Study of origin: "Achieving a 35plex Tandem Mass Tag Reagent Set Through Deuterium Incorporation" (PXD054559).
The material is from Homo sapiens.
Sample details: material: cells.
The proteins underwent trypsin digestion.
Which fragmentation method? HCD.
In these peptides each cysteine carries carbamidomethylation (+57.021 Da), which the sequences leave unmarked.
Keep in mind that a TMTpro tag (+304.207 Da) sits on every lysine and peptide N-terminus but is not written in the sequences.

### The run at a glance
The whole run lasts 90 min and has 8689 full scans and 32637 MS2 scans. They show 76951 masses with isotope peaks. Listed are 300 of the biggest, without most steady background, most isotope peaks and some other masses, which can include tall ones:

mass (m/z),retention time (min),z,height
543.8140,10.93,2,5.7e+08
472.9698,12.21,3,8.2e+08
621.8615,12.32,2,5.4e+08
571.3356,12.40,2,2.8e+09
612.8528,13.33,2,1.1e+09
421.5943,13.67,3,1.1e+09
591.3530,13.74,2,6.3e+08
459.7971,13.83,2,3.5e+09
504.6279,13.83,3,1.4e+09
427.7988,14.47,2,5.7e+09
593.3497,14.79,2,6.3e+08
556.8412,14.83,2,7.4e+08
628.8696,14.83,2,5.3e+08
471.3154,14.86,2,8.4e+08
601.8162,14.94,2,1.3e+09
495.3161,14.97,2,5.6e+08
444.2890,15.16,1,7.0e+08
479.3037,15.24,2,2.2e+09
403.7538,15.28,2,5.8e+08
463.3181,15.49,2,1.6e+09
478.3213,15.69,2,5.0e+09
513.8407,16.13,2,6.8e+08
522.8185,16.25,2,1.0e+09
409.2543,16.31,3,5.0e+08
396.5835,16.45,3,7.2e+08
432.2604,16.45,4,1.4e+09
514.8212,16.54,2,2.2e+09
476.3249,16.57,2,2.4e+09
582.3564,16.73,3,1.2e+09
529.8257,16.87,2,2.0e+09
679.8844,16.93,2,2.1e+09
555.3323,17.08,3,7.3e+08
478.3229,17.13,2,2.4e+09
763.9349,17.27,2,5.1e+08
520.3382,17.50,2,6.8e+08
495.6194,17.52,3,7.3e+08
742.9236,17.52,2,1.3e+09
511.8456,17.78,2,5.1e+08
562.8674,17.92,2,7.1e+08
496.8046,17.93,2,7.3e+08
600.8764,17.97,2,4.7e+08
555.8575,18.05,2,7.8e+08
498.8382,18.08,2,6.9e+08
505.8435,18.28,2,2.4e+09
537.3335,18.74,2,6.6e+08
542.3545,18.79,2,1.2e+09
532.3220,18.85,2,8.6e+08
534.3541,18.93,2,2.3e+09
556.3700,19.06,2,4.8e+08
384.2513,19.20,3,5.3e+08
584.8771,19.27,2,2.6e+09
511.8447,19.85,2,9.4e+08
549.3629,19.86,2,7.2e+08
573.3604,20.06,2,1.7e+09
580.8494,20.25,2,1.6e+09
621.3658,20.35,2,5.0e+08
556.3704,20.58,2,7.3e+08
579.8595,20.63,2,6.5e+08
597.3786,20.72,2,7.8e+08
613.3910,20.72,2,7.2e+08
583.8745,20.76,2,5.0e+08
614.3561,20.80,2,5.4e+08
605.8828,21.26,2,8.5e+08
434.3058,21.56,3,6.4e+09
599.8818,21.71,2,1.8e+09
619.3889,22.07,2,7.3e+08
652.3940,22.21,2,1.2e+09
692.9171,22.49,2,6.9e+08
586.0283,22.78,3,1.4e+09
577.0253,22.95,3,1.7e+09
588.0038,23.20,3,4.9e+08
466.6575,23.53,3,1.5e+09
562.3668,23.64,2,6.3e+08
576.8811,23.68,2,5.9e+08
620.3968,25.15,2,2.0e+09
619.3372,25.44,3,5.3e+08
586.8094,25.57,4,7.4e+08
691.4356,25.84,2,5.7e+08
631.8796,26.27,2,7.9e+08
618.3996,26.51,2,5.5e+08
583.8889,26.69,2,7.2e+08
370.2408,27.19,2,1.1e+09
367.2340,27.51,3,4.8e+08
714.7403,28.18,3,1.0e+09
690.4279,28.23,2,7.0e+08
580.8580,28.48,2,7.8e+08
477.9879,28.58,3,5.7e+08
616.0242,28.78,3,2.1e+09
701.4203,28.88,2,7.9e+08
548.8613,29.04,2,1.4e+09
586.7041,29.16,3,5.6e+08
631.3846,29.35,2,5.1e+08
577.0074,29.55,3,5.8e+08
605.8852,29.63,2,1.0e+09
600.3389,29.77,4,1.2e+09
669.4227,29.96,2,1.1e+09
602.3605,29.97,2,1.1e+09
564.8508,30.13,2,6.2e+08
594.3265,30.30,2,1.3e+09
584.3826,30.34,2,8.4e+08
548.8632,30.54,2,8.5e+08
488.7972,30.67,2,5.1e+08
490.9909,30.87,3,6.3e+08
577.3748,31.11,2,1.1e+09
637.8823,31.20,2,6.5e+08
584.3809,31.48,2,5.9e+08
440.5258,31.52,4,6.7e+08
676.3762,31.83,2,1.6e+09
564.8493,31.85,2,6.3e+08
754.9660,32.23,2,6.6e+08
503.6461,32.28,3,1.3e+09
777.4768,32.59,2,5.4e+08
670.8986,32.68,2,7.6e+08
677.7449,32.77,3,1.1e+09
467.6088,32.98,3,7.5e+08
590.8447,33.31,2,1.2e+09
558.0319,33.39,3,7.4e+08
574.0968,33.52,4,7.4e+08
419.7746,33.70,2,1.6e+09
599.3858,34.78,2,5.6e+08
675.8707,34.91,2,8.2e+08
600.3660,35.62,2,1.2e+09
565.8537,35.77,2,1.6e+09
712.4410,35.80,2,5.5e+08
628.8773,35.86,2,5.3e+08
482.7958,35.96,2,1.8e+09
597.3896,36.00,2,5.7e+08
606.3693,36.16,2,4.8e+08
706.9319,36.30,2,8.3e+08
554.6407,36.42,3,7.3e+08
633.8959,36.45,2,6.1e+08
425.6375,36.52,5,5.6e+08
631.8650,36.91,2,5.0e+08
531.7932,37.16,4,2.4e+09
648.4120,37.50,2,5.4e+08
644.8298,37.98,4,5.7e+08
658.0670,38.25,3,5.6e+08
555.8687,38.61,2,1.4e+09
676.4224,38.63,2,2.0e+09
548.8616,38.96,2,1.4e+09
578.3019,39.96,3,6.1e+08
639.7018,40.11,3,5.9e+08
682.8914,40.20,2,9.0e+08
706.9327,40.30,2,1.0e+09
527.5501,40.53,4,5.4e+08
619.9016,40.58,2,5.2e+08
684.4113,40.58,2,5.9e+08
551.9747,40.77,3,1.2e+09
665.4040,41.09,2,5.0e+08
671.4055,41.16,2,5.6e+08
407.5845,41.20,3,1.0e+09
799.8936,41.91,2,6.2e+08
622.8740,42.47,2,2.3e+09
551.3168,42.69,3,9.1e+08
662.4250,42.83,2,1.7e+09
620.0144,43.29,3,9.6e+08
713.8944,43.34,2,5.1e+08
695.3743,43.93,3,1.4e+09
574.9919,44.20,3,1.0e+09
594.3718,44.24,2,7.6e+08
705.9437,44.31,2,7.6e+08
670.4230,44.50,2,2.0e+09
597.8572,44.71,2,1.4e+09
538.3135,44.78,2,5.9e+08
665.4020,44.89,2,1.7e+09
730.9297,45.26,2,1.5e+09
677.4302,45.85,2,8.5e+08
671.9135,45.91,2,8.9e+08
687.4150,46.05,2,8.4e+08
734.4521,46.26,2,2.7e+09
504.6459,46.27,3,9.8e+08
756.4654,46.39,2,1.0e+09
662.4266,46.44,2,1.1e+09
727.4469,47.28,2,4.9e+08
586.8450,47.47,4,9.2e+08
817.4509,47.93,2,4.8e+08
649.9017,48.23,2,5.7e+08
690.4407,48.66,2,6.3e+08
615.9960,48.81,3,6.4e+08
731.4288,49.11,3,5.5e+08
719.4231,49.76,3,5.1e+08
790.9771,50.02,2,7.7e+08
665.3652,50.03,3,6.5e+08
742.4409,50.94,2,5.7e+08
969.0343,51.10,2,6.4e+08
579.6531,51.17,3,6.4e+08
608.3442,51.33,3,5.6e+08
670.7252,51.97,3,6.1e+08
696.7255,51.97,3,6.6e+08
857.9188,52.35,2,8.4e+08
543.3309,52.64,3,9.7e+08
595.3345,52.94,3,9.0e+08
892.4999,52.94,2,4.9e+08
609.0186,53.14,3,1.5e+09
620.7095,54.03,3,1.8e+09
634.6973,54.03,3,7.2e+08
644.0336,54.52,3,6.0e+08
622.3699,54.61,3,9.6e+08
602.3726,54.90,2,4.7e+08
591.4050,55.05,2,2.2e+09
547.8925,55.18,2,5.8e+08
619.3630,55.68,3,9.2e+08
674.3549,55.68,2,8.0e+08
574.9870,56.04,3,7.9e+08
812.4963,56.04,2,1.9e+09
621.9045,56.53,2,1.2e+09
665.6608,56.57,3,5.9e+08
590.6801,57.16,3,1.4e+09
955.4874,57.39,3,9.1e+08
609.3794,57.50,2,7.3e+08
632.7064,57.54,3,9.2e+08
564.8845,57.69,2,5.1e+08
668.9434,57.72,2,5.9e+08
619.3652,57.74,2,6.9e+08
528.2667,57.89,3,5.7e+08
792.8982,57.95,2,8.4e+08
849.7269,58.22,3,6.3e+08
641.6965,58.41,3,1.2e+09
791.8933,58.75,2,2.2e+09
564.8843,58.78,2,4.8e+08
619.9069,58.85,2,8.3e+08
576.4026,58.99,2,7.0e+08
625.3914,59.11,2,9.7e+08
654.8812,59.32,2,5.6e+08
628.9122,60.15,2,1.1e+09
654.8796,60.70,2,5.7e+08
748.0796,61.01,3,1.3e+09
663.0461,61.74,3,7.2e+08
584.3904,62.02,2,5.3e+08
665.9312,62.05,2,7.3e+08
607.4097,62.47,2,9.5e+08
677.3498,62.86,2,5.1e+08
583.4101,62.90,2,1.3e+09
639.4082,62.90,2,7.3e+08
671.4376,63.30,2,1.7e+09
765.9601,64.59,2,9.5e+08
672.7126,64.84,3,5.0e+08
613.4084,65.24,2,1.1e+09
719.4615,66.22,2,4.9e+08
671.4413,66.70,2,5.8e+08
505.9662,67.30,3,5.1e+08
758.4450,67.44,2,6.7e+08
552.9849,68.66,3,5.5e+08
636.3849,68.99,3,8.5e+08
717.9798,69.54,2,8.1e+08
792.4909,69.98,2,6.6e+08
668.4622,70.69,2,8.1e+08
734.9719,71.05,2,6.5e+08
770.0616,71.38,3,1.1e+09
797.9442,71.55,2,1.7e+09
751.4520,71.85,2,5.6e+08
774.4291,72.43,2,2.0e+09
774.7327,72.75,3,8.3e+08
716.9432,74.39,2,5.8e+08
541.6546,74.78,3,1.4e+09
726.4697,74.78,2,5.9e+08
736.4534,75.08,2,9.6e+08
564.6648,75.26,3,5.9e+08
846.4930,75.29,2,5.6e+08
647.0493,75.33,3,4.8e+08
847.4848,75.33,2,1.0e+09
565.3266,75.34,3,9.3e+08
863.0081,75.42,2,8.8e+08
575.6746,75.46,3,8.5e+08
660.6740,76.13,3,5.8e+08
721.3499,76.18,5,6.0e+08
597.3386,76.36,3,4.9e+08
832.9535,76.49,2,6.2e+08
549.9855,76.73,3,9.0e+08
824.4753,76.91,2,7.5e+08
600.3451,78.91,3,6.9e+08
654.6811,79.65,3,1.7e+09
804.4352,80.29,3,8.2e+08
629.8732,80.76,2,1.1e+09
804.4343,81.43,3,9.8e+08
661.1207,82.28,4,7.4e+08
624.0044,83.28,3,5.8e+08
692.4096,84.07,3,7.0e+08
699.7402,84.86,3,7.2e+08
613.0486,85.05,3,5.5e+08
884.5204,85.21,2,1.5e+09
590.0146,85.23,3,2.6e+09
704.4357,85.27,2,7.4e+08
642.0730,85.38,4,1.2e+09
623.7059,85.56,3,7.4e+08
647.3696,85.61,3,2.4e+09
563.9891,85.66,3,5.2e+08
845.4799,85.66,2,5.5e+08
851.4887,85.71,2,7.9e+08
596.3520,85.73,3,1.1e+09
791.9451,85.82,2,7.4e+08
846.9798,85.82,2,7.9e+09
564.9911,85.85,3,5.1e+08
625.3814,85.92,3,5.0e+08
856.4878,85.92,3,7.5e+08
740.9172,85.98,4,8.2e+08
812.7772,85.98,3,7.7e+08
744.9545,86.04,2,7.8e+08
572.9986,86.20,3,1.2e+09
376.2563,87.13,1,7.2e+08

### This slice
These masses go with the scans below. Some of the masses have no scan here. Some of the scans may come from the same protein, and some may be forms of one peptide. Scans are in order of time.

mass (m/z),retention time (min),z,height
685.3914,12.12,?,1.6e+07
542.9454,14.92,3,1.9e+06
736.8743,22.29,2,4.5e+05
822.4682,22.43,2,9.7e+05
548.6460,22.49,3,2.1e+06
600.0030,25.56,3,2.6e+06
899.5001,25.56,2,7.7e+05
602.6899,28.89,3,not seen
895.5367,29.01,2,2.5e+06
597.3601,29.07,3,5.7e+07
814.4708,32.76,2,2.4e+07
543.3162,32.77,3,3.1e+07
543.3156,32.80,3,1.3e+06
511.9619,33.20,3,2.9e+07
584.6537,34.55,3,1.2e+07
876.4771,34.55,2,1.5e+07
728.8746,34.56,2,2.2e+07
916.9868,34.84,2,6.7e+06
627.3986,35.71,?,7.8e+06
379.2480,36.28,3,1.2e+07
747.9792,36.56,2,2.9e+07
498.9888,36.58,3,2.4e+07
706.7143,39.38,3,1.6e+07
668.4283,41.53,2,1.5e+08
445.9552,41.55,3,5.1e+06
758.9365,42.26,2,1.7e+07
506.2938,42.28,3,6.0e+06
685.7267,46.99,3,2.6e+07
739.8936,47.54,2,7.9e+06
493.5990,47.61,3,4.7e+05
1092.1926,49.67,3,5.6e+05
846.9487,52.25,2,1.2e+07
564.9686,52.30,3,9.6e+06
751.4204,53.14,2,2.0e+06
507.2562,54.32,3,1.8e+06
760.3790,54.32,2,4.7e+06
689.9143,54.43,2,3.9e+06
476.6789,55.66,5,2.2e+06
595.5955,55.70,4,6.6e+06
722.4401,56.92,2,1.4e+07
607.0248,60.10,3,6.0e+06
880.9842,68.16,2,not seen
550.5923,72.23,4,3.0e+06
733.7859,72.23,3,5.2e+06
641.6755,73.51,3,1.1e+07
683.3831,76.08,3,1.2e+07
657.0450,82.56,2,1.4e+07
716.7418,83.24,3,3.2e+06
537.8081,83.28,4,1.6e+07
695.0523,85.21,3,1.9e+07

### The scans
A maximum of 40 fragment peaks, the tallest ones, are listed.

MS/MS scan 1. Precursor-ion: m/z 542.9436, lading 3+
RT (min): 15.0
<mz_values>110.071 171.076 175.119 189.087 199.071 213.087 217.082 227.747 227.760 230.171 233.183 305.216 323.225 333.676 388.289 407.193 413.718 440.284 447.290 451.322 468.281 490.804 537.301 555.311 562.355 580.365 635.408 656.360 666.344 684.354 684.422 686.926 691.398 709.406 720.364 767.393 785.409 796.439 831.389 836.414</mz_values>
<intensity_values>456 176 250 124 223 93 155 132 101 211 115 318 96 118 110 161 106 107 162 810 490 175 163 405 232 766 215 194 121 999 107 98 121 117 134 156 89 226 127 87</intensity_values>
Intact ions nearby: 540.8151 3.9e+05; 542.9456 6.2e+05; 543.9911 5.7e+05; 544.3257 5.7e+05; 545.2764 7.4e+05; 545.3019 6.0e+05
Labelled peaks:
ion	m/z
y1 +K	451.322
y2 +E	580.365
y3 +E	709.406
y4 +S	796.439
b1 +Y	468.281
b2 +S	555.311
b3 +E	684.354
b4 +M[Oxidation]	831.389
y2-H2O	562.355
y3-H2O	691.398
b2-H2O	537.301
b3-H2O	666.344
b4-CH4SO	767.393
a1	440.284
a3	656.360
SE-CO internal	189.087
SE-H2O internal	199.071
SE internal	217.082
whole tag	305.216
Peptide matches:
  YSEM[Oxidation]SEEK (prob. 0.99)

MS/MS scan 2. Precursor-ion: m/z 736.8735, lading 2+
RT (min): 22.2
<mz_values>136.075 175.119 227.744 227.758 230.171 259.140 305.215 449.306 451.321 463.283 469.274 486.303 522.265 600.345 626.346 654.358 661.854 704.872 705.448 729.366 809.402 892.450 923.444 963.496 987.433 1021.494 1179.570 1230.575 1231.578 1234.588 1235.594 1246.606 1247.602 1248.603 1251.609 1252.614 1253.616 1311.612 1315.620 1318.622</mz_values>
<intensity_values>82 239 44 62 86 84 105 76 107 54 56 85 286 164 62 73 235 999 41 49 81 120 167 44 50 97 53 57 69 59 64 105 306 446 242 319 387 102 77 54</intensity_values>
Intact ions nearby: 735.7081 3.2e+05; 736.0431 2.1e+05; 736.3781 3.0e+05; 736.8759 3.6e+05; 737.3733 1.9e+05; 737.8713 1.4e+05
Labelled peaks:
ion	m/z
y1 +R	175.119
y4 +PIT	486.303
y5 +N	600.345
y7 +YE	892.450
y8 +E	1021.494
b5	987.433
y2-NH3	259.140
y4-NH3	469.274
b4-CH4SO	809.402
b5-CH4SO	923.444
b7-H2O	1179.570
parent-CH4SO 2+	704.872
immonium Y	136.075
whole tag	305.215
Peptide matches:
  M[Oxidation]EYENPITR (prob. 0.99)

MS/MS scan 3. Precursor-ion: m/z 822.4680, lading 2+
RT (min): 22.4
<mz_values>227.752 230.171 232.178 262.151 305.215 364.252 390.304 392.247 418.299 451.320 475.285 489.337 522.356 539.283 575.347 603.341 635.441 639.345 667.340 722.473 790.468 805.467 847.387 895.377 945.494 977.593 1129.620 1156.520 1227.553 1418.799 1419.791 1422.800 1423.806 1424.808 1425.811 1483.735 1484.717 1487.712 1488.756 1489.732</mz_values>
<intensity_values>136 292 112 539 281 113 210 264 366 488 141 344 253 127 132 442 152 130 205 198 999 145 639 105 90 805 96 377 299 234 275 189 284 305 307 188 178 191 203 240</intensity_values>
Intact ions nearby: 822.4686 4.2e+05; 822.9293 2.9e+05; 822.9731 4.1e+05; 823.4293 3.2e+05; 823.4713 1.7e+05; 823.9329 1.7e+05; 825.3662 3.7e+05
Labelled peaks:
ion	m/z
y1 +K	451.320
y2 +A	522.356
y3 +L	635.441
y4 +S	722.473
y7 +PGT	977.593
b1 +S	392.247
b2 +M[Oxidation]	539.283
b3 +Q	667.340
b2-CH4SO	475.285
b3-CH4SO	603.341
b7-CH4SO	945.494
b9-CH4SO	1129.620
a1	364.252
a3	639.345
parent-CH4SO 2+	790.468
whole tag	305.215
Peptide matches:
  SM[Oxidation]QPGTSLAK (prob. 0.99)

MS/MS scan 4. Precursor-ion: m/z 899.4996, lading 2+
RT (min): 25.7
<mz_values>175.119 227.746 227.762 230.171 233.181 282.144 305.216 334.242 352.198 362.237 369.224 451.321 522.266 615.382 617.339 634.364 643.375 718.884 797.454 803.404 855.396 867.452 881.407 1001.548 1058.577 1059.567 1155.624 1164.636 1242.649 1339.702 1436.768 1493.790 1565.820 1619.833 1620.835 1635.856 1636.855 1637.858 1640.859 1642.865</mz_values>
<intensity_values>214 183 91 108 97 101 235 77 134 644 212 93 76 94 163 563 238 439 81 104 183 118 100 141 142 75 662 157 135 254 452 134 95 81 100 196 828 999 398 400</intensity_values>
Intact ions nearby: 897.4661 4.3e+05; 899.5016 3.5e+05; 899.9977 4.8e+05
Labelled peaks:
ion	m/z
y1 +R	175.119
y3 +PP	369.224
y6 +PPA	634.364
y10	1001.548
y11 +G	1058.577
y12 +P	1155.624
y13 +S	1242.649
y14 +P	1339.702
y15 +P	1436.768
y15 2+	718.884
b1 +G	362.237
b4 +PPS	643.375
b6 +PG	797.454
b10	1164.636
y3-NH3	352.198
y6-NH3	617.339
a1	334.242
a4	615.382
PPS internal	282.144
PGPAAQ internal	522.266
whole tag	305.216
Peptide matches:
  GPPSPGPAAQPPAPPR (prob. 0.99)

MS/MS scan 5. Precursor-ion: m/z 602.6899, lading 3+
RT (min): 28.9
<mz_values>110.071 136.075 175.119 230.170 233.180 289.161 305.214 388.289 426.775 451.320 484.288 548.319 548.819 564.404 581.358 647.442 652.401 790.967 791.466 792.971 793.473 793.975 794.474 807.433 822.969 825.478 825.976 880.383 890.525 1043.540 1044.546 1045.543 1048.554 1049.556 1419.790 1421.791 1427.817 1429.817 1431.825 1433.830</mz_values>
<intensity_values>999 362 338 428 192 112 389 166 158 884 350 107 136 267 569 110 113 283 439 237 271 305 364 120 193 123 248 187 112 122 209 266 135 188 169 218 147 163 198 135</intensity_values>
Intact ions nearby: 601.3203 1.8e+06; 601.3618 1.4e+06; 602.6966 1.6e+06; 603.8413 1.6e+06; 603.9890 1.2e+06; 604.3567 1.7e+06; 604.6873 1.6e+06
Labelled peaks:
ion	m/z
y1 +K	451.320
y2 +L	564.404
b2 2+ +KD	426.775
b3 2+ +D	484.288
b4 2+ +Q	548.319
y3-CH4SO	647.442
y5-CH4SO	890.525
parent-CH4SO 3+	581.358
whole tag	305.214
b4 2+ M+1	548.819
Peptide matches:
  KDDQM[Oxidation]LK (prob. 0.99)

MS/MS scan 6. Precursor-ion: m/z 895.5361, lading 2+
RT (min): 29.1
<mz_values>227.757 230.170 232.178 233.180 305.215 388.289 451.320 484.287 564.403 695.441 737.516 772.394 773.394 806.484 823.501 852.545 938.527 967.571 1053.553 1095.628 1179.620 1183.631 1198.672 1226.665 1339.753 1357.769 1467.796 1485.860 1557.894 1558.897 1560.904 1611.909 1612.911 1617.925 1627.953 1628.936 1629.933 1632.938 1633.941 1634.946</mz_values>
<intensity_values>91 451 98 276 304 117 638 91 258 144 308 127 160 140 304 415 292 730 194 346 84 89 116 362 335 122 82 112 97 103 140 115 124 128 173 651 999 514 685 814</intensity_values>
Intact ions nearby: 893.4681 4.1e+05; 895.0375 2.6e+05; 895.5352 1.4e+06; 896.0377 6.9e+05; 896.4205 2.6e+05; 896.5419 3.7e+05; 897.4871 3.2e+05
Labelled peaks:
ion	m/z
y1 +K	451.320
y2 +L	564.403
y3 +M	695.441
y4 +Q	823.501
y5 +D	938.527
y6 +D	1053.553
b1 +K	737.516
b2 +D	852.545
b3 +D	967.571
b4 +Q	1095.628
b5 +M	1226.665
b6 +L	1339.753
y4-NH3	806.484
a5	1198.672
whole tag	305.215
Peptide matches:
  KDDQMLK (prob. 0.99)

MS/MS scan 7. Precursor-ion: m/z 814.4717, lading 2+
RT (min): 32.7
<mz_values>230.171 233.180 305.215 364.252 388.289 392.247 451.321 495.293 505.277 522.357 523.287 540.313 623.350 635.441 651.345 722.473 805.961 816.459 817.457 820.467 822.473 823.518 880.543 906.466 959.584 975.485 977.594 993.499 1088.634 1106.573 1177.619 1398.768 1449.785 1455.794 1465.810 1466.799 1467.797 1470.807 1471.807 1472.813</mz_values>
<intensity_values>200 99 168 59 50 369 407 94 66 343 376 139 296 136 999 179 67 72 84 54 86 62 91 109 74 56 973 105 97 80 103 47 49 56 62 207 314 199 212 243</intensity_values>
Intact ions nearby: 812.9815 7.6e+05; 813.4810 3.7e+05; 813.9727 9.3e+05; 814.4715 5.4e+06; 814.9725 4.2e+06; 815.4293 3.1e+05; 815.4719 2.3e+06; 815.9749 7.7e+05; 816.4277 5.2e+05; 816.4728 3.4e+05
Against scan 3, this peptide measures about 15.99 Da lighter. Recurring here: scan 3's b1, y1, y2, y3, y4 and y7. Moved by the same mass: scan 3's b2 to 523.287, b3 to 651.345.
Labelled peaks:
ion	m/z
y1 +K	451.321
y2 +A	522.357
y3 +L	635.441
y4 +S	722.473
y5 +T	823.518
y6 +G	880.543
y7 +P	977.594
b1 +S	392.247
b2 +M	523.287
b3 +Q	651.345
b6 +PGT	906.466
b7 +S	993.499
b8 +L	1106.573
b9 +A	1177.619
y7-H2O	959.584
y8-NH3	1088.634
b2-H2O	505.277
b7-H2O	975.485
a1	364.252
a2	495.293
a3	623.350
parent-NH3 2+	805.961
whole tag	305.215
Peptide matches:
  SMQPGTSLAK (prob. 0.99)

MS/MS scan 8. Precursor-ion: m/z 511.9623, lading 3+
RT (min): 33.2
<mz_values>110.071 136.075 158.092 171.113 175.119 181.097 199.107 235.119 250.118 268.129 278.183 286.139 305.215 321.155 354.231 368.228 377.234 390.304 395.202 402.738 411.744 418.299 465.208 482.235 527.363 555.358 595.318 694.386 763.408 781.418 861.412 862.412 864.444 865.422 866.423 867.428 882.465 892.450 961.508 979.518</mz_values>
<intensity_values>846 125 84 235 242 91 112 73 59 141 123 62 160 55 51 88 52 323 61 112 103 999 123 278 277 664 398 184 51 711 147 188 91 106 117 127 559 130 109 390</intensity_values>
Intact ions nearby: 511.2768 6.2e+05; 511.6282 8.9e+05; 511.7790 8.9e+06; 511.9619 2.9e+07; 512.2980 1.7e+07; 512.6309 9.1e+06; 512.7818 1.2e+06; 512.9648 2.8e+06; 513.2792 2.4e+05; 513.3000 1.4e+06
Labelled peaks:
ion	m/z
y1 +R	175.119
y3 +GY	395.202
y4 +S	482.235
y5 +I	595.318
y6 +V	694.386
y7 +S	781.418
y8 +T	882.465
y9 +P	979.518
b1 +I	418.299
b2 +H	555.358
b2 2+	278.183
b4 2+ +PT	377.234
y1-NH3	158.092
y2-NH3	321.155
y4-NH3	465.208
y7-H2O	763.408
y9-H2O	961.508
b4-H2O 2+	368.228
b5-H2O 2+	411.744
a1	390.304
a2	527.363
PT-CO internal	171.113
PT-H2O internal	181.097
PT internal	199.107
HP internal	235.119
PTS-H2O internal	268.129
PTS internal	286.139
immonium H	110.071
immonium Y	136.075
whole tag	305.215
Peptide matches:
  IHPTSVISGYR (prob. 0.99)

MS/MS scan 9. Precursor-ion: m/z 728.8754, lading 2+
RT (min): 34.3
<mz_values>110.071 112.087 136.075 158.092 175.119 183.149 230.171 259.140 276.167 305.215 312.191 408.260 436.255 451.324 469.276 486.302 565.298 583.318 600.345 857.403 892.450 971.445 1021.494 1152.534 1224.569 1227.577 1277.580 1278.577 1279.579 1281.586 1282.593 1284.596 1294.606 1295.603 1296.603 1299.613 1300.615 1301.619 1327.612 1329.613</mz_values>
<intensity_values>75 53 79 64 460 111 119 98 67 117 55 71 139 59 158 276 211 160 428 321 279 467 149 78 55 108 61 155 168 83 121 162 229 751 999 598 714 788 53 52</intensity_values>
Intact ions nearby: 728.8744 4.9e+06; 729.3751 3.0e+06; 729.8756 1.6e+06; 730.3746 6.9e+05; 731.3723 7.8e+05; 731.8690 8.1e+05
Against scan 2, the neutral mass is about 16.00 Da lighter. Recurring here: scan 2's y1, y4, y5, y7 and y8. Shifted by that mass: scan 2's b5 to 971.445.
Labelled peaks:
ion	m/z
y1 +R	175.119
y2 +T	276.167
y4 +PI	486.302
y5 +N	600.345
y7 +YE	892.450
y8 +E	1021.494
b1 +M	436.255
b2 +E	565.298
b4 +YE	857.403
b5 +N	971.445
y1-NH3	158.092
y2-NH3	259.140
y4-NH3	469.276
y5-NH3	583.318
a1	408.260
PIT internal	312.191
immonium R-NH3	112.087
immonium Y	136.075
whole tag	305.215
Peptide matches:
  MEYENPITR (prob. 0.99)

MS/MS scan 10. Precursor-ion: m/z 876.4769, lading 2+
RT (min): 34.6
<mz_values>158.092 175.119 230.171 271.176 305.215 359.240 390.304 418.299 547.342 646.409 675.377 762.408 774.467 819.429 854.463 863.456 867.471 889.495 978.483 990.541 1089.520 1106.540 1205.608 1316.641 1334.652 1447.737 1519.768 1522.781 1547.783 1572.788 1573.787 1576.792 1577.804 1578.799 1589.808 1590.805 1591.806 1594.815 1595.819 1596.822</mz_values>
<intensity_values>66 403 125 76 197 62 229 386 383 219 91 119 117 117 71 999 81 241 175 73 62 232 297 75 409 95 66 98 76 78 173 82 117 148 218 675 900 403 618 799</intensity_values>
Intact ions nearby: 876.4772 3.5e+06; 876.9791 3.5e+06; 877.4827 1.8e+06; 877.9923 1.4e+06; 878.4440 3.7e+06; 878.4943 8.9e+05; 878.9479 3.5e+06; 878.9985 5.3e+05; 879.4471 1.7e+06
Labelled peaks:
ion	m/z
y1 +R	175.119
y3 +AL	359.240
y7	675.377
y8 +S	762.408
y9 +T	863.456
y10 +D	978.483
y11 +Q	1106.540
y12 +V	1205.608
y13 +E	1334.652
b1 +I	418.299
b2 +E	547.342
b3 +V	646.409
b4 +Q	774.467
b5 +D	889.495
b6 +T	990.541
y1-NH3	158.092
y2-NH3	271.176
y11-NH3	1089.520
y13-H2O	1316.641
a1	390.304
parent-H2O 2+	867.471
whole tag	305.215
Peptide matches:
  IEVQDTSGGTTALR (prob. 0.99)

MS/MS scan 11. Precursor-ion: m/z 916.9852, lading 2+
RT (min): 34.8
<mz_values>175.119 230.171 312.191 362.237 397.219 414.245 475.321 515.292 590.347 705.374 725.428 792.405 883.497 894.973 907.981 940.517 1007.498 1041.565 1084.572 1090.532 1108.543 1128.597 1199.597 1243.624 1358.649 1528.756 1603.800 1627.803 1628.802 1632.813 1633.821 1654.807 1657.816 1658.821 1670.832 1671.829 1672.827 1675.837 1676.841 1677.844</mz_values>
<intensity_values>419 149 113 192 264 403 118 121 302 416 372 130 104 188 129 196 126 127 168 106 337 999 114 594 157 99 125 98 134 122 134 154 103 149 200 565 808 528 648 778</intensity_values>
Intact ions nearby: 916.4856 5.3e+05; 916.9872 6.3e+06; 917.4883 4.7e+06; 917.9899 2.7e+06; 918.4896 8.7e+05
Labelled peaks:
ion	m/z
y1 +R	175.119
y4 +PAA	414.245
y5 +T	515.292
y7 +PL	725.428
y9 +GT	883.497
y10 +G	940.517
y11 +T	1041.565
y12 +S	1128.597
y13 +D	1243.624
y14 +D	1358.649
b1 +G	362.237
b2 +L	475.321
b3 +D	590.347
b4 +D	705.374
b5 +S	792.405
b8 +TGG	1007.498
b9 +T	1108.543
y4-NH3	397.219
b9-H2O	1090.532
parent-H2O 2+	907.981
TPL internal	312.191
Peptide matches:
  GLDDSTGGTPLTPAAR (prob. 0.99)

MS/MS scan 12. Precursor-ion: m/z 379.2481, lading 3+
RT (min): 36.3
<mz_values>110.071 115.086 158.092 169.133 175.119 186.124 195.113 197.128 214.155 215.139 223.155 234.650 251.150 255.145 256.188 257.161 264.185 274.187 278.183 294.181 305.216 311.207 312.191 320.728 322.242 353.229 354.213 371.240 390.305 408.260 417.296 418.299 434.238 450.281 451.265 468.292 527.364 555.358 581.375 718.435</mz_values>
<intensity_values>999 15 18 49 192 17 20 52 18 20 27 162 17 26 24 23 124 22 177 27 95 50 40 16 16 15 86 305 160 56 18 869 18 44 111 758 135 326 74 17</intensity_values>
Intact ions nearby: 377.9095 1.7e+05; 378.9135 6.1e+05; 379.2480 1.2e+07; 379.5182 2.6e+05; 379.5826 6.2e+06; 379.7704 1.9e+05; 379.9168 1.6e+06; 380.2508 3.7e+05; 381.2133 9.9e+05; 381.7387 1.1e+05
Labelled peaks:
ion	m/z
y1 +R	175.119
y2 +V	274.187
y3 +P	371.240
y3 2+	186.124
y4 +P	468.292
y4 2+	234.650
y5 +L	581.375
y6 +H	718.435
b1 +L	418.299
b2 +H	555.358
b2 2+	278.183
y1-NH3	158.092
y2-NH3	257.161
y3-H2O	353.229
y3-NH3	354.213
y4-H2O	450.281
y4-NH3	451.265
a1	390.305
a2	527.364
PV-CO internal	169.133
PP internal	195.113
PV internal	197.128
HL-CO internal	223.155
HL internal	251.150
PPV internal	294.181
immonium H	110.071
whole tag	305.216
Peptide matches:
  LHLPPVR (prob. 0.99)

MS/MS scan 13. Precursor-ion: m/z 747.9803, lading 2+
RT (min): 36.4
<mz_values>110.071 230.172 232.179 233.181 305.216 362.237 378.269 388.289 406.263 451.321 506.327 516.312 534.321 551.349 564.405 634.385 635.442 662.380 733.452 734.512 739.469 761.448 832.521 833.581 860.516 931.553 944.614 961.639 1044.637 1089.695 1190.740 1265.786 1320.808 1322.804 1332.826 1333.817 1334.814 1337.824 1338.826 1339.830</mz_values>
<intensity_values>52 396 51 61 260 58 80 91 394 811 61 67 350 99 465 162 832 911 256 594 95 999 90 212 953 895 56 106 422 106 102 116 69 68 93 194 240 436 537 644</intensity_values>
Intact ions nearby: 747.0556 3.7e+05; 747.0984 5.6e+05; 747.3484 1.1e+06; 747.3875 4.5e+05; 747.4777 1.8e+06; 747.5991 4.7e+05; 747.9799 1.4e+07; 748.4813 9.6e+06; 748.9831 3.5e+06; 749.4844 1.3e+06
Labelled peaks:
ion	m/z
y1 +K	451.321
y2 +I	564.405
y3 +A	635.442
y4 +V	734.512
y5 +V	833.581
y6 +Q	961.639
y7 +Q	1089.695
b1 +T	406.263
b2 +Q	534.321
b3 +Q	662.380
b4 +V	761.448
b5 +V	860.516
b6 +A	931.553
b7 +I	1044.637
y6-NH3	944.614
b2-H2O	516.312
a1	378.269
a2	506.327
a3	634.385
a4	733.452
a5	832.521
parent-NH3 2+	739.469
whole tag	305.216
Peptide matches:
  TQQVVAIK (prob. 0.99)

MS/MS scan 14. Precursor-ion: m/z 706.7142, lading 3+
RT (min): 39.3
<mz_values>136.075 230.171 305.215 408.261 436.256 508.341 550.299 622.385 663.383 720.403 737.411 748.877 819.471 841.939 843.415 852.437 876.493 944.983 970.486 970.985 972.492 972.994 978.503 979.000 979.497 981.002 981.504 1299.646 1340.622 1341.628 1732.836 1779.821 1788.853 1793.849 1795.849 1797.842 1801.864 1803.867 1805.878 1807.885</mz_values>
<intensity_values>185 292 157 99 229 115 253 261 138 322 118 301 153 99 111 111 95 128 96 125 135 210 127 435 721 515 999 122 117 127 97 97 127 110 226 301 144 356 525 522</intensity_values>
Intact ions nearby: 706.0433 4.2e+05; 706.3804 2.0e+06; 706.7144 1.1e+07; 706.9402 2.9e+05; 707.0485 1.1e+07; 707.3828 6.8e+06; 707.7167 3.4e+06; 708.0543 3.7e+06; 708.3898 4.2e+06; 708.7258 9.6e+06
Labelled peaks:
ion	m/z
y2 +GK	508.341
y3 +N	622.385
y4 +D	737.411
y5 +D	852.437
y13 2+	841.939
b1 +M	436.256
b2 +N	550.299
b3 +L	663.383
b4 +G	720.403
b5 +V	819.471
b6 +G	876.493
b11 2+	748.877
a1	408.261
immonium Y	136.075
whole tag	305.215
Peptide matches:
  MNLGVGAYRDDNGK (prob. 0.99)

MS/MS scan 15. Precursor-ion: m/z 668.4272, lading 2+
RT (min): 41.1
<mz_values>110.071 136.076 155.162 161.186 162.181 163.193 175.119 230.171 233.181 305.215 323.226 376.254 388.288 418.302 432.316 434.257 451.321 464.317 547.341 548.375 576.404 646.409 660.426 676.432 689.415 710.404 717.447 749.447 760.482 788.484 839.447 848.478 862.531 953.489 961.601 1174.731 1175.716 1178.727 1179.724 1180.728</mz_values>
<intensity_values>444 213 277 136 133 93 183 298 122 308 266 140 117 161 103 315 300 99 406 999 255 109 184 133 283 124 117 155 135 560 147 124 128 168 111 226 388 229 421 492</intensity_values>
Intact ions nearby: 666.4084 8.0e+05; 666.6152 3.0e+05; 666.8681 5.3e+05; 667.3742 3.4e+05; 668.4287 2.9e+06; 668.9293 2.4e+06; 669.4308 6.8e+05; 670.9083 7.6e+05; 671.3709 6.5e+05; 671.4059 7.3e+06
Labelled peaks:
ion	m/z
y1 +K	451.321
y2 +P	548.375
y4 +GA	676.432
b1 +E	434.257
b2 +I	547.341
b3 +L	660.426
b4 +G	717.447
b5 +A	788.484
whole tag	305.215
Peptide matches:
  EILGAPK (prob. 0.98)

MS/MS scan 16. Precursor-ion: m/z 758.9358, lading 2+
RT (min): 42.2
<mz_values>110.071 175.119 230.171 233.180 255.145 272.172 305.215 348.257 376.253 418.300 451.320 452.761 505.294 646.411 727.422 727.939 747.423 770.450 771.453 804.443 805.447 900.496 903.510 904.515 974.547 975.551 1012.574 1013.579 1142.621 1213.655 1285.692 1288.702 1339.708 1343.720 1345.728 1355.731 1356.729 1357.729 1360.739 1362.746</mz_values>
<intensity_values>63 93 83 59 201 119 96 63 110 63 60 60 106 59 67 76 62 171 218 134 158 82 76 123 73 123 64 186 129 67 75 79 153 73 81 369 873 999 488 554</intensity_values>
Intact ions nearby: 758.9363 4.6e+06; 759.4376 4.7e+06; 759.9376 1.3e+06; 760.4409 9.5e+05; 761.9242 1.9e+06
Labelled peaks:
ion	m/z
y1 +R	175.119
y2 +P	272.172
y8	770.450
y10 +LE	1012.574
b1 +A	376.253
b2 +E	505.294
b4 +LE	747.423
b5 +G	804.443
b6 +V	903.510
b7 +A	974.547
y2-NH3	255.145
a1	348.257
whole tag	305.215
Peptide matches:
  AELEGVAVTAPR (prob. 0.99)

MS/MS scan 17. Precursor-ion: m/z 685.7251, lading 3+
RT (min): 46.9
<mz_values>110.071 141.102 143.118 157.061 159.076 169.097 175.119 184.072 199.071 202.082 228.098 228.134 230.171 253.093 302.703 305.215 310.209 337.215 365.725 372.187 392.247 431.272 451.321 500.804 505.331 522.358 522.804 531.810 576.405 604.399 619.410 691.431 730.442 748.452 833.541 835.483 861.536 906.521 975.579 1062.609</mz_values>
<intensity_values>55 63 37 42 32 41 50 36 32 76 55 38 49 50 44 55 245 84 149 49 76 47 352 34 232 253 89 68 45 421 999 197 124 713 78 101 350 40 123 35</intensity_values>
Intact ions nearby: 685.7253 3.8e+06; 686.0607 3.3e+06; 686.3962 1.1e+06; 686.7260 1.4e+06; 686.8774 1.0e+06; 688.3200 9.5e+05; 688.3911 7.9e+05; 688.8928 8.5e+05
Labelled peaks:
ion	m/z
y1 +K	451.321
y2 +A	522.358
y3 +P	619.410
y3 2+	310.209
y5 +SE	835.483
y6 +A	906.521
b1 +S	392.247
b2 +L	505.331
b3 +V	604.399
b4 +S	691.431
b5 +G	748.452
b6 +L	861.536
b7 +N	975.579
b8 +S	1062.609
y4-H2O 2+	365.725
b5-H2O	730.442
a3	576.405
a6	833.541
PA-CO internal	141.102
SA internal	159.076
PA internal	169.097
NS-H2O internal	184.072
NS internal	202.082
LN internal	228.134
SGLN internal	372.187
whole tag	305.215
Peptide matches:
  SLVSGLNSSASEPAK (prob. 0.99)

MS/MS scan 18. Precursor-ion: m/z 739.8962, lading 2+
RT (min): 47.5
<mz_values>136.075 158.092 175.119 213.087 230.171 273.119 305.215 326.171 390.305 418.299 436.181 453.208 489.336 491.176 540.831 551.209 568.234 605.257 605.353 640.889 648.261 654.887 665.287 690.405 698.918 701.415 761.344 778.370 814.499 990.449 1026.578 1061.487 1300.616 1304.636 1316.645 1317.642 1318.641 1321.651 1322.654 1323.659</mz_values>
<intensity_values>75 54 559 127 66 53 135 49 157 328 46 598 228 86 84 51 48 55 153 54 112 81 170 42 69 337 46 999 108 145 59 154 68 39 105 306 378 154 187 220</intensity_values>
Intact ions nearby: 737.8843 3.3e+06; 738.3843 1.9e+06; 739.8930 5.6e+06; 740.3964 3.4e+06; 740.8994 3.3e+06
Labelled peaks:
ion	m/z
y1 +R	175.119
y3 +YD	453.208
y4 +D	568.234
y5 +P	665.287
y6 +L	778.370
y8 +PD	990.449
y9 +A	1061.487
b1 +I	418.299
b2 +A	489.336
b4 +PD	701.415
b5 +L	814.499
b7 +PD	1026.578
y1-NH3	158.092
y2-NH3	273.119
y3-NH3	436.181
y4-NH3	551.209
y5-NH3	648.261
y6-NH3	761.344
a1	390.305
PD internal	213.087
PDL internal	326.171
PDYD internal	491.176
immonium Y	136.075
whole tag	305.215
Peptide matches:
  IAPDLPDYDR (prob. 0.99)

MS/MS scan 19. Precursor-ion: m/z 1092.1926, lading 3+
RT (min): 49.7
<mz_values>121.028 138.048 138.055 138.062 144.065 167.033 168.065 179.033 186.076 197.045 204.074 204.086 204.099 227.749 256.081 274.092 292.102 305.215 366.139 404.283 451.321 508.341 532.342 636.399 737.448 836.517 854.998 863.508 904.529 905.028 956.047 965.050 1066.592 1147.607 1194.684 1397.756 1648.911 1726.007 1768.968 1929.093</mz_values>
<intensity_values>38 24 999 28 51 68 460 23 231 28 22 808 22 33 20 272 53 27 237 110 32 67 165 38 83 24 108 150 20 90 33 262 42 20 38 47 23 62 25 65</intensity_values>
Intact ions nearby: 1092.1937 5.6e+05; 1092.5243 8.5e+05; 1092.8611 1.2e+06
Labelled peaks:
ion	m/z
y1 +K	451.321
y2 +G	508.341
y3 +Q	636.399
y4 +T	737.448
y5 +V	836.517
y8 +PFN	1194.684
b1 +V	404.283
b2 +Q	532.342
oxonium HexNAc fragment	138.055
oxonium HexNAc fragment	144.065
oxonium HexNAc-2H2O	168.065
oxonium HexNAc-H2O	186.076
oxonium HexNAc	204.086
oxonium NeuAc-H2O	274.092
oxonium NeuAc	292.102
oxonium HexHexNAc	366.139
Y0 2+	863.508
Y1 2+	965.050
Y2 2+	1066.592
Y3 2+	1147.607
Y0	1726.007
Y1	1929.093
whole tag	305.215
Peptide matches:
  VQPFN[Glycan:HexNAc3Hex4NeuAc1]VTQGK (prob. 0.90)

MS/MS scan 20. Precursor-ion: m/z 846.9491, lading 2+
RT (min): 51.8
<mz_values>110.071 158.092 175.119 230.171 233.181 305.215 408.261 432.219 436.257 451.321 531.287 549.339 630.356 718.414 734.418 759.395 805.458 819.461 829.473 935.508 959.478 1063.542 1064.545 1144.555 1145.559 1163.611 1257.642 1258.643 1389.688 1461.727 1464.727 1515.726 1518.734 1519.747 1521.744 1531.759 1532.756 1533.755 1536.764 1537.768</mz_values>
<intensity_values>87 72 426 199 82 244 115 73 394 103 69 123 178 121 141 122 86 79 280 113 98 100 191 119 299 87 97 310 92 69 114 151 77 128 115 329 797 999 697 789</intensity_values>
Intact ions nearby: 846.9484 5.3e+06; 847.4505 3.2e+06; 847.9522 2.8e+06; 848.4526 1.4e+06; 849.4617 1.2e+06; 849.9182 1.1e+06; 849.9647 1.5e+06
Labelled peaks:
ion	m/z
y1 +R	175.119
y3 +QE	432.219
y4 +V	531.287
y5 +V	630.356
y6 +E	759.395
y8 +AE	959.478
y10 +GQ	1144.555
y11 +L	1257.642
b1 +M	436.257
b2 +L	549.339
b4 +GQ	734.418
b5 +A	805.458
b7 +EE	1063.542
y1-NH3	158.092
a1	408.261
whole tag	305.215
Peptide matches:
  MLGQAEEVVQER (prob. 0.99)

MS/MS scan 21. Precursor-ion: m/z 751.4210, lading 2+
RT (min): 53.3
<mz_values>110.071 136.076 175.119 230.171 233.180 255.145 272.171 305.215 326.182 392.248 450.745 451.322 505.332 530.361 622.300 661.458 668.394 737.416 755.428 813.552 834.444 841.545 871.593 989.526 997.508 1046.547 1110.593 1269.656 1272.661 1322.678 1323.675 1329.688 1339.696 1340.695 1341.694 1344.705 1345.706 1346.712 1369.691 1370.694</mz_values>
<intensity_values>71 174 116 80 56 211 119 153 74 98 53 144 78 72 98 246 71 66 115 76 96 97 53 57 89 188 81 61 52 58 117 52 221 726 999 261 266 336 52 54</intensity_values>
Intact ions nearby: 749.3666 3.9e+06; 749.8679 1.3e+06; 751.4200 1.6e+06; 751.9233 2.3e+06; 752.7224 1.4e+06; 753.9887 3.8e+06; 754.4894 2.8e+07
Labelled peaks:
ion	m/z
y1 +R	175.119
y2 +P	272.171
y8	834.444
y9 +Y	997.508
y10 +L	1110.593
b1 +S	392.248
b2 +L	505.332
b3 +Y	668.394
b4 +S	755.428
b6 +YA	989.526
b7 +G	1046.547
y2-NH3	255.145
y3-NH3	326.182
b4-H2O	737.416
immonium Y	136.076
whole tag	305.215
Peptide matches:
  SLYSYAGLAPR (prob. 0.90)

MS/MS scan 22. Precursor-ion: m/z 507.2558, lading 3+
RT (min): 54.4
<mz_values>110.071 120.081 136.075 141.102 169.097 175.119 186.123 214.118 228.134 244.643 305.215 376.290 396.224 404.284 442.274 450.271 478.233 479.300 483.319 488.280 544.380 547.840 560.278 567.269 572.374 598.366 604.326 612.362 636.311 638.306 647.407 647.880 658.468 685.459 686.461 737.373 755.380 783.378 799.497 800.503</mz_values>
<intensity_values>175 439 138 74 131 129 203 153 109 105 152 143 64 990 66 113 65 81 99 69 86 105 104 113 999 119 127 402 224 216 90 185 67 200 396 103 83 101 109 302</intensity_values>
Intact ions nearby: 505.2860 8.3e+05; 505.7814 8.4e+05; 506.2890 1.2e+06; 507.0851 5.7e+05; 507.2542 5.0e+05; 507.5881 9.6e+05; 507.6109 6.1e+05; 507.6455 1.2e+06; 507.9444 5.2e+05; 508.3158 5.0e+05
Labelled peaks:
ion	m/z
y1 +R	175.119
y4 +FMN	567.269
y5 +A	638.306
y6 +V	737.373
b3 +NCG	636.311
b4 +F	783.378
a4	755.380
immonium F	120.081
whole tag	305.215
Peptide matches:
  NCGFVAFMNR (prob. 0.99)

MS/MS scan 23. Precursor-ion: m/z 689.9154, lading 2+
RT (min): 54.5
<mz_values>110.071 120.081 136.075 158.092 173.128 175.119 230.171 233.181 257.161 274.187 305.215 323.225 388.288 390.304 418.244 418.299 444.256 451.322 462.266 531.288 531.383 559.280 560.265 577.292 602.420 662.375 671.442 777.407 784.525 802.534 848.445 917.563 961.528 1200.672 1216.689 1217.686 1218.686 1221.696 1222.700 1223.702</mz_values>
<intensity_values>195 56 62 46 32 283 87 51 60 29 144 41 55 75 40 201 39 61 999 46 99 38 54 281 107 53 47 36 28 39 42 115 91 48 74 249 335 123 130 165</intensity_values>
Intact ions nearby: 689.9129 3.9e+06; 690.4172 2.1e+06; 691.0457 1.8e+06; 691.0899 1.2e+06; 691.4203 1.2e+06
Labelled peaks:
ion	m/z
y1 +R	175.119
y2 +V	274.187
y4 +ST	462.266
y5 +N[Deamidated]	577.292
y7 +SI	777.407
y8 +A	848.445
y9 +L	961.528
b1 +L	418.299
b2 +L	531.383
b3 +A	602.420
b5 +SI	802.534
b6 +N[Deamidated]	917.563
y1-NH3	158.092
y2-NH3	257.161
y4-H2O	444.256
y5-H2O	559.280
y5-NH3	560.265
b4-H2O	671.442
b5-H2O	784.525
a1	390.304
whole tag	305.215
Peptide matches:
  LLASIN[Deamidated]STVR (prob. 0.99)

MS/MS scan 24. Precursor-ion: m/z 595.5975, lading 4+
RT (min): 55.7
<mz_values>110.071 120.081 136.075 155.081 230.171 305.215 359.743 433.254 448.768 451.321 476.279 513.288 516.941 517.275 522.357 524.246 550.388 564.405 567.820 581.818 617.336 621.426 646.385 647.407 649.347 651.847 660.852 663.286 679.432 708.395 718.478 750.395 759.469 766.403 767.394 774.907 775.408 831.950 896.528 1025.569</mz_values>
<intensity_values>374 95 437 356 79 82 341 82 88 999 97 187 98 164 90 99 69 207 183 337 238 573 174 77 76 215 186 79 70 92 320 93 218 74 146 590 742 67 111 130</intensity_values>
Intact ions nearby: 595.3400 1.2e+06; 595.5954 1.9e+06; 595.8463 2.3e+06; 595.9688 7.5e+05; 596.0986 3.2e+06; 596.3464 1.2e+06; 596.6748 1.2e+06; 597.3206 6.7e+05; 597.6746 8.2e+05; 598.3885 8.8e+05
Labelled peaks:
ion	m/z
y1 +K	451.321
y2 +I	564.405
y3 +G	621.426
y4 +P	718.478
y4 2+	359.743
b2 +NG	476.279
b4 +IG	646.385
b5 +I	759.469
b6 +H	896.528
b6 2+	448.768
b7 +E	1025.569
b7 2+	513.288
b8 2+ +H	581.818
b9 2+ +A	617.336
b10 2+ +S	660.852
b12 2+ +ID	774.907
b12 3+	516.941
b10-H2O 2+	651.847
b11-H2O 2+	708.395
PG internal	155.081
immonium H	110.071
whole tag	305.215
b12 3+ M+1	517.275
b12 2+ M+1	775.408
Peptide matches:
  NGIGIHEHASIDLPGIK (prob. 0.99)

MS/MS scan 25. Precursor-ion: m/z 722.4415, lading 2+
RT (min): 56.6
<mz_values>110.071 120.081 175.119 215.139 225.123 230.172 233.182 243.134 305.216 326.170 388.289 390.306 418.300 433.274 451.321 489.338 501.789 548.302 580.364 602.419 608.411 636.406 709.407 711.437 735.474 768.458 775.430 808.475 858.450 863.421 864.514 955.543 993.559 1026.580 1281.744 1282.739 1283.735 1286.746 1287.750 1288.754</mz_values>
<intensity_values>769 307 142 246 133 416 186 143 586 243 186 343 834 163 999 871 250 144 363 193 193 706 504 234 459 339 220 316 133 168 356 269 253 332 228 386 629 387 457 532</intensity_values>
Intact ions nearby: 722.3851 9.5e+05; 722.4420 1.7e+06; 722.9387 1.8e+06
Labelled peaks:
ion	m/z
y1 +K	451.321
y2 +E	580.364
y3 +E	709.407
y4 +V	808.475
y5 +F	955.543
y6 +A	1026.580
b1 +L	418.300
b2 +A	489.338
b3 +F	636.406
b4 +V	735.474
b5 +E	864.514
b6 +E	993.559
a1	390.306
a3	608.411
immonium F	120.081
whole tag	305.216
Peptide matches:
  LAFVEEK (prob. 0.99)

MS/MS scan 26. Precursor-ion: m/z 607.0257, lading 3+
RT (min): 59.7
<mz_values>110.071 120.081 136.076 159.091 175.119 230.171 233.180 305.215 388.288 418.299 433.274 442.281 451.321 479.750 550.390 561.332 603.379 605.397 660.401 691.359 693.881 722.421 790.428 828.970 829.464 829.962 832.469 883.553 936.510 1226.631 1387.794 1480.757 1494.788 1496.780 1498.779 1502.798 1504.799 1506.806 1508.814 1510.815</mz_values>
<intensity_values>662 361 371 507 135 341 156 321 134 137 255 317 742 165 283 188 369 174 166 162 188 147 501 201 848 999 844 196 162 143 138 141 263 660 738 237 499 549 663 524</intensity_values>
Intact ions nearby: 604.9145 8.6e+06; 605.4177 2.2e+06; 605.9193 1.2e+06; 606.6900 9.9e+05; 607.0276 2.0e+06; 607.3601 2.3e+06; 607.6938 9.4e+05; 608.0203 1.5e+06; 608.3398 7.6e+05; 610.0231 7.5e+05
Labelled peaks: none made
Peptide matches: unidentified

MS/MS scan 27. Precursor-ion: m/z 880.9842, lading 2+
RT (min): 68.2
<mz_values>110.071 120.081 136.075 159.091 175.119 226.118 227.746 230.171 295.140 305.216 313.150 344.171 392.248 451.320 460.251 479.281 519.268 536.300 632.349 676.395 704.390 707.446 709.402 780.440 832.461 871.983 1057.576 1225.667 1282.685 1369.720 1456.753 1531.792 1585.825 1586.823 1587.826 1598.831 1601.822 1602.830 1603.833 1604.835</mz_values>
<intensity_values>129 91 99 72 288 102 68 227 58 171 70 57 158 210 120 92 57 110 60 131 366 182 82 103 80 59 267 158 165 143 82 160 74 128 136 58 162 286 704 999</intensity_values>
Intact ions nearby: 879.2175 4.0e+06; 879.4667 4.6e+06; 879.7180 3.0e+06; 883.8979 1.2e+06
Labelled peaks:
ion	m/z
y1 +R	175.119
y4 +SAW	519.268
y5 +L	632.349
y7 +SL	832.461
y9 +PQ	1057.576
y11 +PA	1225.667
y12 +G	1282.685
y13 +S	1369.720
b1 +S	392.248
b2 +S	479.281
b3 +G	536.300
b5 +PA	704.390
y2-NH3	344.171
a5	676.395
parent-H2O 2+	871.983
GPA internal	226.118
PQS-H2O internal	295.140
PQS internal	313.150
immonium W	159.091
whole tag	305.216
Peptide matches:
  SSGPAPQSLLSAWR (prob. 0.99)

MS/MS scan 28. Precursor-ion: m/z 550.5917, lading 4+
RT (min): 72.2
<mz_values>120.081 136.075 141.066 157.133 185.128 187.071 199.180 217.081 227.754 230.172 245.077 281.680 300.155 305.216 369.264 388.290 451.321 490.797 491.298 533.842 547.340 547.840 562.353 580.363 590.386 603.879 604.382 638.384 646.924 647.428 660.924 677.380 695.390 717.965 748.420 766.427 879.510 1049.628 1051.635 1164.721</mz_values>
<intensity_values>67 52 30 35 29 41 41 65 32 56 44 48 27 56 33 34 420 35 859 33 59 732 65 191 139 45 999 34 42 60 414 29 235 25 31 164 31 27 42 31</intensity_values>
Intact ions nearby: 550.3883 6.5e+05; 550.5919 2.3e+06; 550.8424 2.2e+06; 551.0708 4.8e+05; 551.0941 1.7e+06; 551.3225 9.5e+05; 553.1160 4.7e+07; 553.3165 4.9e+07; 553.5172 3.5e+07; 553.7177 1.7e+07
Labelled peaks:
ion	m/z
y1 +K	451.321
y2 +E	580.363
y3 +D	695.390
y4 +A	766.427
y5 +L	879.510
b1 2+ +K	369.264
b3 2+ +ED	491.298
b4 2+ +I	547.840
b5 2+ +L	604.382
b6 2+ +L	660.924
y2-H2O	562.353
y2-H2O 2+	281.680
y3-H2O	677.380
y4-H2O	748.420
LA-CO internal	157.133
LA internal	185.128
AD internal	187.071
ED-CO internal	217.081
ED internal	245.077
LAD internal	300.155
whole tag	305.216
Peptide matches:
  KEDILLLADEK (prob. 0.99)

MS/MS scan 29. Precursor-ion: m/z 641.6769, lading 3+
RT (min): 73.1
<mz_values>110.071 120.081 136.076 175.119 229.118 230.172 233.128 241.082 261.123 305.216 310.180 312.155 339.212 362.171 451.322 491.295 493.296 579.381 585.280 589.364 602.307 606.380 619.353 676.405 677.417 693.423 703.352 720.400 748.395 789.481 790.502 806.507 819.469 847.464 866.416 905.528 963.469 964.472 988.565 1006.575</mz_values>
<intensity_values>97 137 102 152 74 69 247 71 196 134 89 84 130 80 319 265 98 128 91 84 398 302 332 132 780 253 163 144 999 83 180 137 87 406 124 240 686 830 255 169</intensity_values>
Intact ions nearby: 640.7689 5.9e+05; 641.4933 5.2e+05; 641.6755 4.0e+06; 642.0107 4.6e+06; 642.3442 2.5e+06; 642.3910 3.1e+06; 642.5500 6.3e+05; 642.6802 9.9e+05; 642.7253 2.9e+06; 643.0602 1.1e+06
Labelled peaks:
ion	m/z
y1 +R	175.119
y5	602.307
y6 +T	703.352
y7 +Y	866.416
y8 +P	963.469
b1 +W	491.295
b2 +Q	619.353
b3 +E	748.395
b4 +V	847.464
y5-NH3	585.280
a3	720.400
a4	819.469
EV internal	229.118
PY-CO internal	233.128
PY internal	261.123
PYT internal	362.171
immonium Y	136.076
whole tag	305.216
y8 M+1	964.472
Peptide matches:
  WQEVIPYTPAMQR (prob. 0.99)

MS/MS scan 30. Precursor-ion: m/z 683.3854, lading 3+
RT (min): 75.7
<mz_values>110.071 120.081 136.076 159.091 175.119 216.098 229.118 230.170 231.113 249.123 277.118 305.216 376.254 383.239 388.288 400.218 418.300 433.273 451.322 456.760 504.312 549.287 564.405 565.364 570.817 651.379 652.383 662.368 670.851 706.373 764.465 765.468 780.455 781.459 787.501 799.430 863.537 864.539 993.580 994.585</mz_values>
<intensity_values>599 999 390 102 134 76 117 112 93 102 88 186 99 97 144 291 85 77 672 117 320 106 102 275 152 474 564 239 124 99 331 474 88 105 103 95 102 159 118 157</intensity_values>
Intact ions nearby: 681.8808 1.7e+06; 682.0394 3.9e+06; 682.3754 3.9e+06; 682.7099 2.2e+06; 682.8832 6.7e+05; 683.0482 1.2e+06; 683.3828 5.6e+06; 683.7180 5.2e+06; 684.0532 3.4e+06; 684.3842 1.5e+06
Labelled peaks:
ion	m/z
y1 +K	451.322
y2 +N	565.364
y4 +SQ	780.455
b1 +A	376.254
b2 +Q	504.312
b3 +F	651.379
b4 +L	764.465
b5 +V	863.537
immonium F	120.081
whole tag	305.216
Peptide matches:
  AQFLVEFESQNK (prob. 0.99)

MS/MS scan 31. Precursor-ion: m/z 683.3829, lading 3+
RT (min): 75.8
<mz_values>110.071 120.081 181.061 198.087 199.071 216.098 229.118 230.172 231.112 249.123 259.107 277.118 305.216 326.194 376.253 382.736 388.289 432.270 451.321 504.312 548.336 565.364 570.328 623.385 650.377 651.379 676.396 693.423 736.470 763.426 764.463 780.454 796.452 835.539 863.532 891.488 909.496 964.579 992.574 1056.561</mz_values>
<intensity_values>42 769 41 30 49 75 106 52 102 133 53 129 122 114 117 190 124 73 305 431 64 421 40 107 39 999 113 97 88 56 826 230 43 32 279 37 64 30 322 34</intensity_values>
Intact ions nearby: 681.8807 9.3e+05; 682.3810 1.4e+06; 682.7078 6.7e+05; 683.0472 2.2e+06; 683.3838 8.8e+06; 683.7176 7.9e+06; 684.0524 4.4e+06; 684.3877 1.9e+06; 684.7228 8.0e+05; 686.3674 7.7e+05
Same precursor as scan 30 and at about the same time. Recurring here: scan 30's b1, b2, b3, b4, b5, y1, y2 and y4.
Labelled peaks:
ion	m/z
y1 +K	451.321
y2 +N	565.364
y3 +Q	693.423
y4 +S	780.454
y5 +E	909.496
y6 +F	1056.561
b1 +A	376.253
b2 +Q	504.312
b3 +F	651.379
b4 +L	764.463
b5 +V	863.532
b6 +E	992.574
y2-NH3	548.336
y3-NH3	676.396
y4-NH3	763.426
y5-H2O	891.488
a3	623.385
a4	736.470
a5	835.539
a6	964.579
SQ-H2O internal	198.087
SQ internal	216.098
VE internal	229.118
EF-CO internal	249.123
EF-H2O internal	259.107
EF internal	277.118
immonium F	120.081
whole tag	305.216
Peptide matches:
  AQFLVEFESQNK (prob. 0.99)

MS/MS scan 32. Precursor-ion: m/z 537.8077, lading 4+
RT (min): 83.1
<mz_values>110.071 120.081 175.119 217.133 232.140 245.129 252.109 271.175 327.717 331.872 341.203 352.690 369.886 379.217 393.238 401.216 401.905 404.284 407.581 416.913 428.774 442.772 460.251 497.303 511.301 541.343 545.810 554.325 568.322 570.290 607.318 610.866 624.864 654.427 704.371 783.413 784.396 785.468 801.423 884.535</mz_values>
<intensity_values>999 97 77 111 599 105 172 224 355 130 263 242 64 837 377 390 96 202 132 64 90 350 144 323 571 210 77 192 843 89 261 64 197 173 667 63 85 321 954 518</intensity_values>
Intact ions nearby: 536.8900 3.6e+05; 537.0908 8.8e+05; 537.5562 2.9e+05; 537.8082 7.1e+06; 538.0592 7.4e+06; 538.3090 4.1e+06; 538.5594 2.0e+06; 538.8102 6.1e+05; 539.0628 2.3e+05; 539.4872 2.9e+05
Labelled peaks:
ion	m/z
y1 +R	175.119
y2 +G	232.140
y4 +LD	460.251
y5 +F	607.318
y6 +P	704.371
y6 2+	352.690
y7 +P	801.423
y7 2+	401.216
b1 +V	404.284
b2 +H	541.343
b2 2+	271.175
b3 +L	654.427
b3 2+	327.717
b4 +M	785.468
b4 2+	393.238
b5 +V	884.535
b5 2+	442.772
b6 2+ +H	511.301
b6 3+	341.203
b7 2+ +N	568.322
b7 3+	379.217
b8 2+ +L	624.864
b8 3+	416.913
y7-H2O	783.413
y7-NH3	784.396
PF-CO internal	217.133
PF internal	245.129
HN internal	252.109
PPFLD internal	570.290
immonium H	110.071
immonium F	120.081
Peptide matches:
  VHLMVHNLVPPFLDGR (prob. 0.99)

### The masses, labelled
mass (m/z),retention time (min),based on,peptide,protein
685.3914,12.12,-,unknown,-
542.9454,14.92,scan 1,YSEM[Oxidation]SEEK,U2SURP
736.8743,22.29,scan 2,M[Oxidation]EYENPITR,ERCC6L
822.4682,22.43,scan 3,SM[Oxidation]QPGTSLAK,TRMT10C
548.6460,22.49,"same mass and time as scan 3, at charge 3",SM[Oxidation]QPGTSLAK,TRMT10C
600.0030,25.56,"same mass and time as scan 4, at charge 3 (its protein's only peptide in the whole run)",GPPSPGPAAQPPAPPR,SELENON (rests on one peptide)
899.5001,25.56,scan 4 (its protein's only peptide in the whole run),GPPSPGPAAQPPAPPR,SELENON (rests on one peptide)
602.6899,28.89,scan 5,KDDQM[Oxidation]LK,KPNA2
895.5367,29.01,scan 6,KDDQMLK,KPNA2
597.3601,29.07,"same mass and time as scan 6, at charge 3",KDDQMLK,KPNA2
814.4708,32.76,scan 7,SMQPGTSLAK,TRMT10C
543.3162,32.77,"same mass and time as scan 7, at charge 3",SMQPGTSLAK,TRMT10C
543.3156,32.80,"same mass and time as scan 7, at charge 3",SMQPGTSLAK,TRMT10C
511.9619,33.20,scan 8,IHPTSVISGYR,TCP1
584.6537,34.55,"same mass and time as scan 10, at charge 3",IEVQDTSGGTTALR,DDB1
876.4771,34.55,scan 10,IEVQDTSGGTTALR,DDB1
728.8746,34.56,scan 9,MEYENPITR,ERCC6L
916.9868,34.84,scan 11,GLDDSTGGTPLTPAAR,NDE1
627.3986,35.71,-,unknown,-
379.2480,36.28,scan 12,LHLPPVR,LRPAP1
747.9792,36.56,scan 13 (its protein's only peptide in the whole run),TQQVVAIK,STK26 (rests on one peptide)
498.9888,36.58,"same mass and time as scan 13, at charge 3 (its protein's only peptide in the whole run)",TQQVVAIK,STK26 (rests on one peptide)
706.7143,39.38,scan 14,MNLGVGAYRDDNGK,GOT2
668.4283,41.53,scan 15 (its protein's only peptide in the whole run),EILGAPK,TMEM100 (rests on one peptide)
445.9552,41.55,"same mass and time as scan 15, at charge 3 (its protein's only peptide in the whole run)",EILGAPK,TMEM100 (rests on one peptide)
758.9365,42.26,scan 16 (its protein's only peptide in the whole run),AELEGVAVTAPR,CCDC9 (rests on one peptide)
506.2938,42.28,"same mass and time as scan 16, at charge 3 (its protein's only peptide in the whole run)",AELEGVAVTAPR,CCDC9 (rests on one peptide)
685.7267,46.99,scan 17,SLVSGLNSSASEPAK,METTL3
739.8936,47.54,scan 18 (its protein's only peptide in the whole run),IAPDLPDYDR,LRCH3 (rests on one peptide)
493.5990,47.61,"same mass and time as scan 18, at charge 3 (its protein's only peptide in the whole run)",IAPDLPDYDR,LRCH3 (rests on one peptide)
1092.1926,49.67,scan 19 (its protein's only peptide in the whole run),VQPFN[Glycan:HexNAc3Hex4NeuAc1]VTQGK,LAMP2 (rests on one peptide)
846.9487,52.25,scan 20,MLGQAEEVVQER,TCP1
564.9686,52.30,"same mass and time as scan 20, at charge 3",MLGQAEEVVQER,TCP1
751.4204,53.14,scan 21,SLYSYAGLAPR,-
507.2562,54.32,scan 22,NCGFVAFMNR,U2SURP
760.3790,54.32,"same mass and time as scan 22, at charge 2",NCGFVAFMNR,U2SURP
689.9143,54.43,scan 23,LLASIN[Deamidated]STVR,DDB1
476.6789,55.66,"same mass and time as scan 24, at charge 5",NGIGIHEHASIDLPGIK,DDB1
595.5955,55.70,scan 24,NGIGIHEHASIDLPGIK,DDB1
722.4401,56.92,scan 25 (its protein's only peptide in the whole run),LAFVEEK,SENP8 (rests on one peptide)
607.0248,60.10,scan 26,unknown,-
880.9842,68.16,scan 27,SSGPAPQSLLSAWR,GTSE1
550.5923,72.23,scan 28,KEDILLLADEK,GTSE1
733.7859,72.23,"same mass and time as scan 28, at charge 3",KEDILLLADEK,GTSE1
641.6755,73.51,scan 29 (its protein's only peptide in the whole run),WQEVIPYTPAMQR,HMOX1 (rests on one peptide)
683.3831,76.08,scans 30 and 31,AQFLVEFESQNK,ERCC6L
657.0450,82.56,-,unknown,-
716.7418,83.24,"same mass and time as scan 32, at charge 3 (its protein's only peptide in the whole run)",VHLMVHNLVPPFLDGR,DHX38 (rests on one peptide)
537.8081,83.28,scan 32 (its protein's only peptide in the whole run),VHLMVHNLVPPFLDGR,DHX38 (rests on one peptide)
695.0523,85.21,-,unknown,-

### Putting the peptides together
- Scans 1 and 22: 2 peptides of U2 snRNP-associated SURP motif-containing protein (U2SURP, O15042). These scans cover residues 319-328 and 833-840 of its 1029 residues.
- Scans 2, 9, 30 and 31: 2 peptides of DNA excision repair protein ERCC-6-like (ERCC6L, Q2NKX8). These scans cover residues 288-296 and 704-715 of its 1250 residues.
- Scans 8 and 20: 2 peptides of T-complex protein 1 subunit alpha (TCP1, P17987). These scans cover residues 112-122 and 344-355 of its 556 residues.
- Scans 10, 23 and 24: 3 peptides of DNA damage-binding protein 1 (DDB1, Q16531). These scans cover residues 392-408, 740-753 and 880-889 of its 1140 residues.
- Scans 27 and 28: 2 peptides of G2 and S phase-expressed protein 1 (GTSE1, Q9NYZ3). These scans cover residues 25-35 and 513-526 of its 739 residues.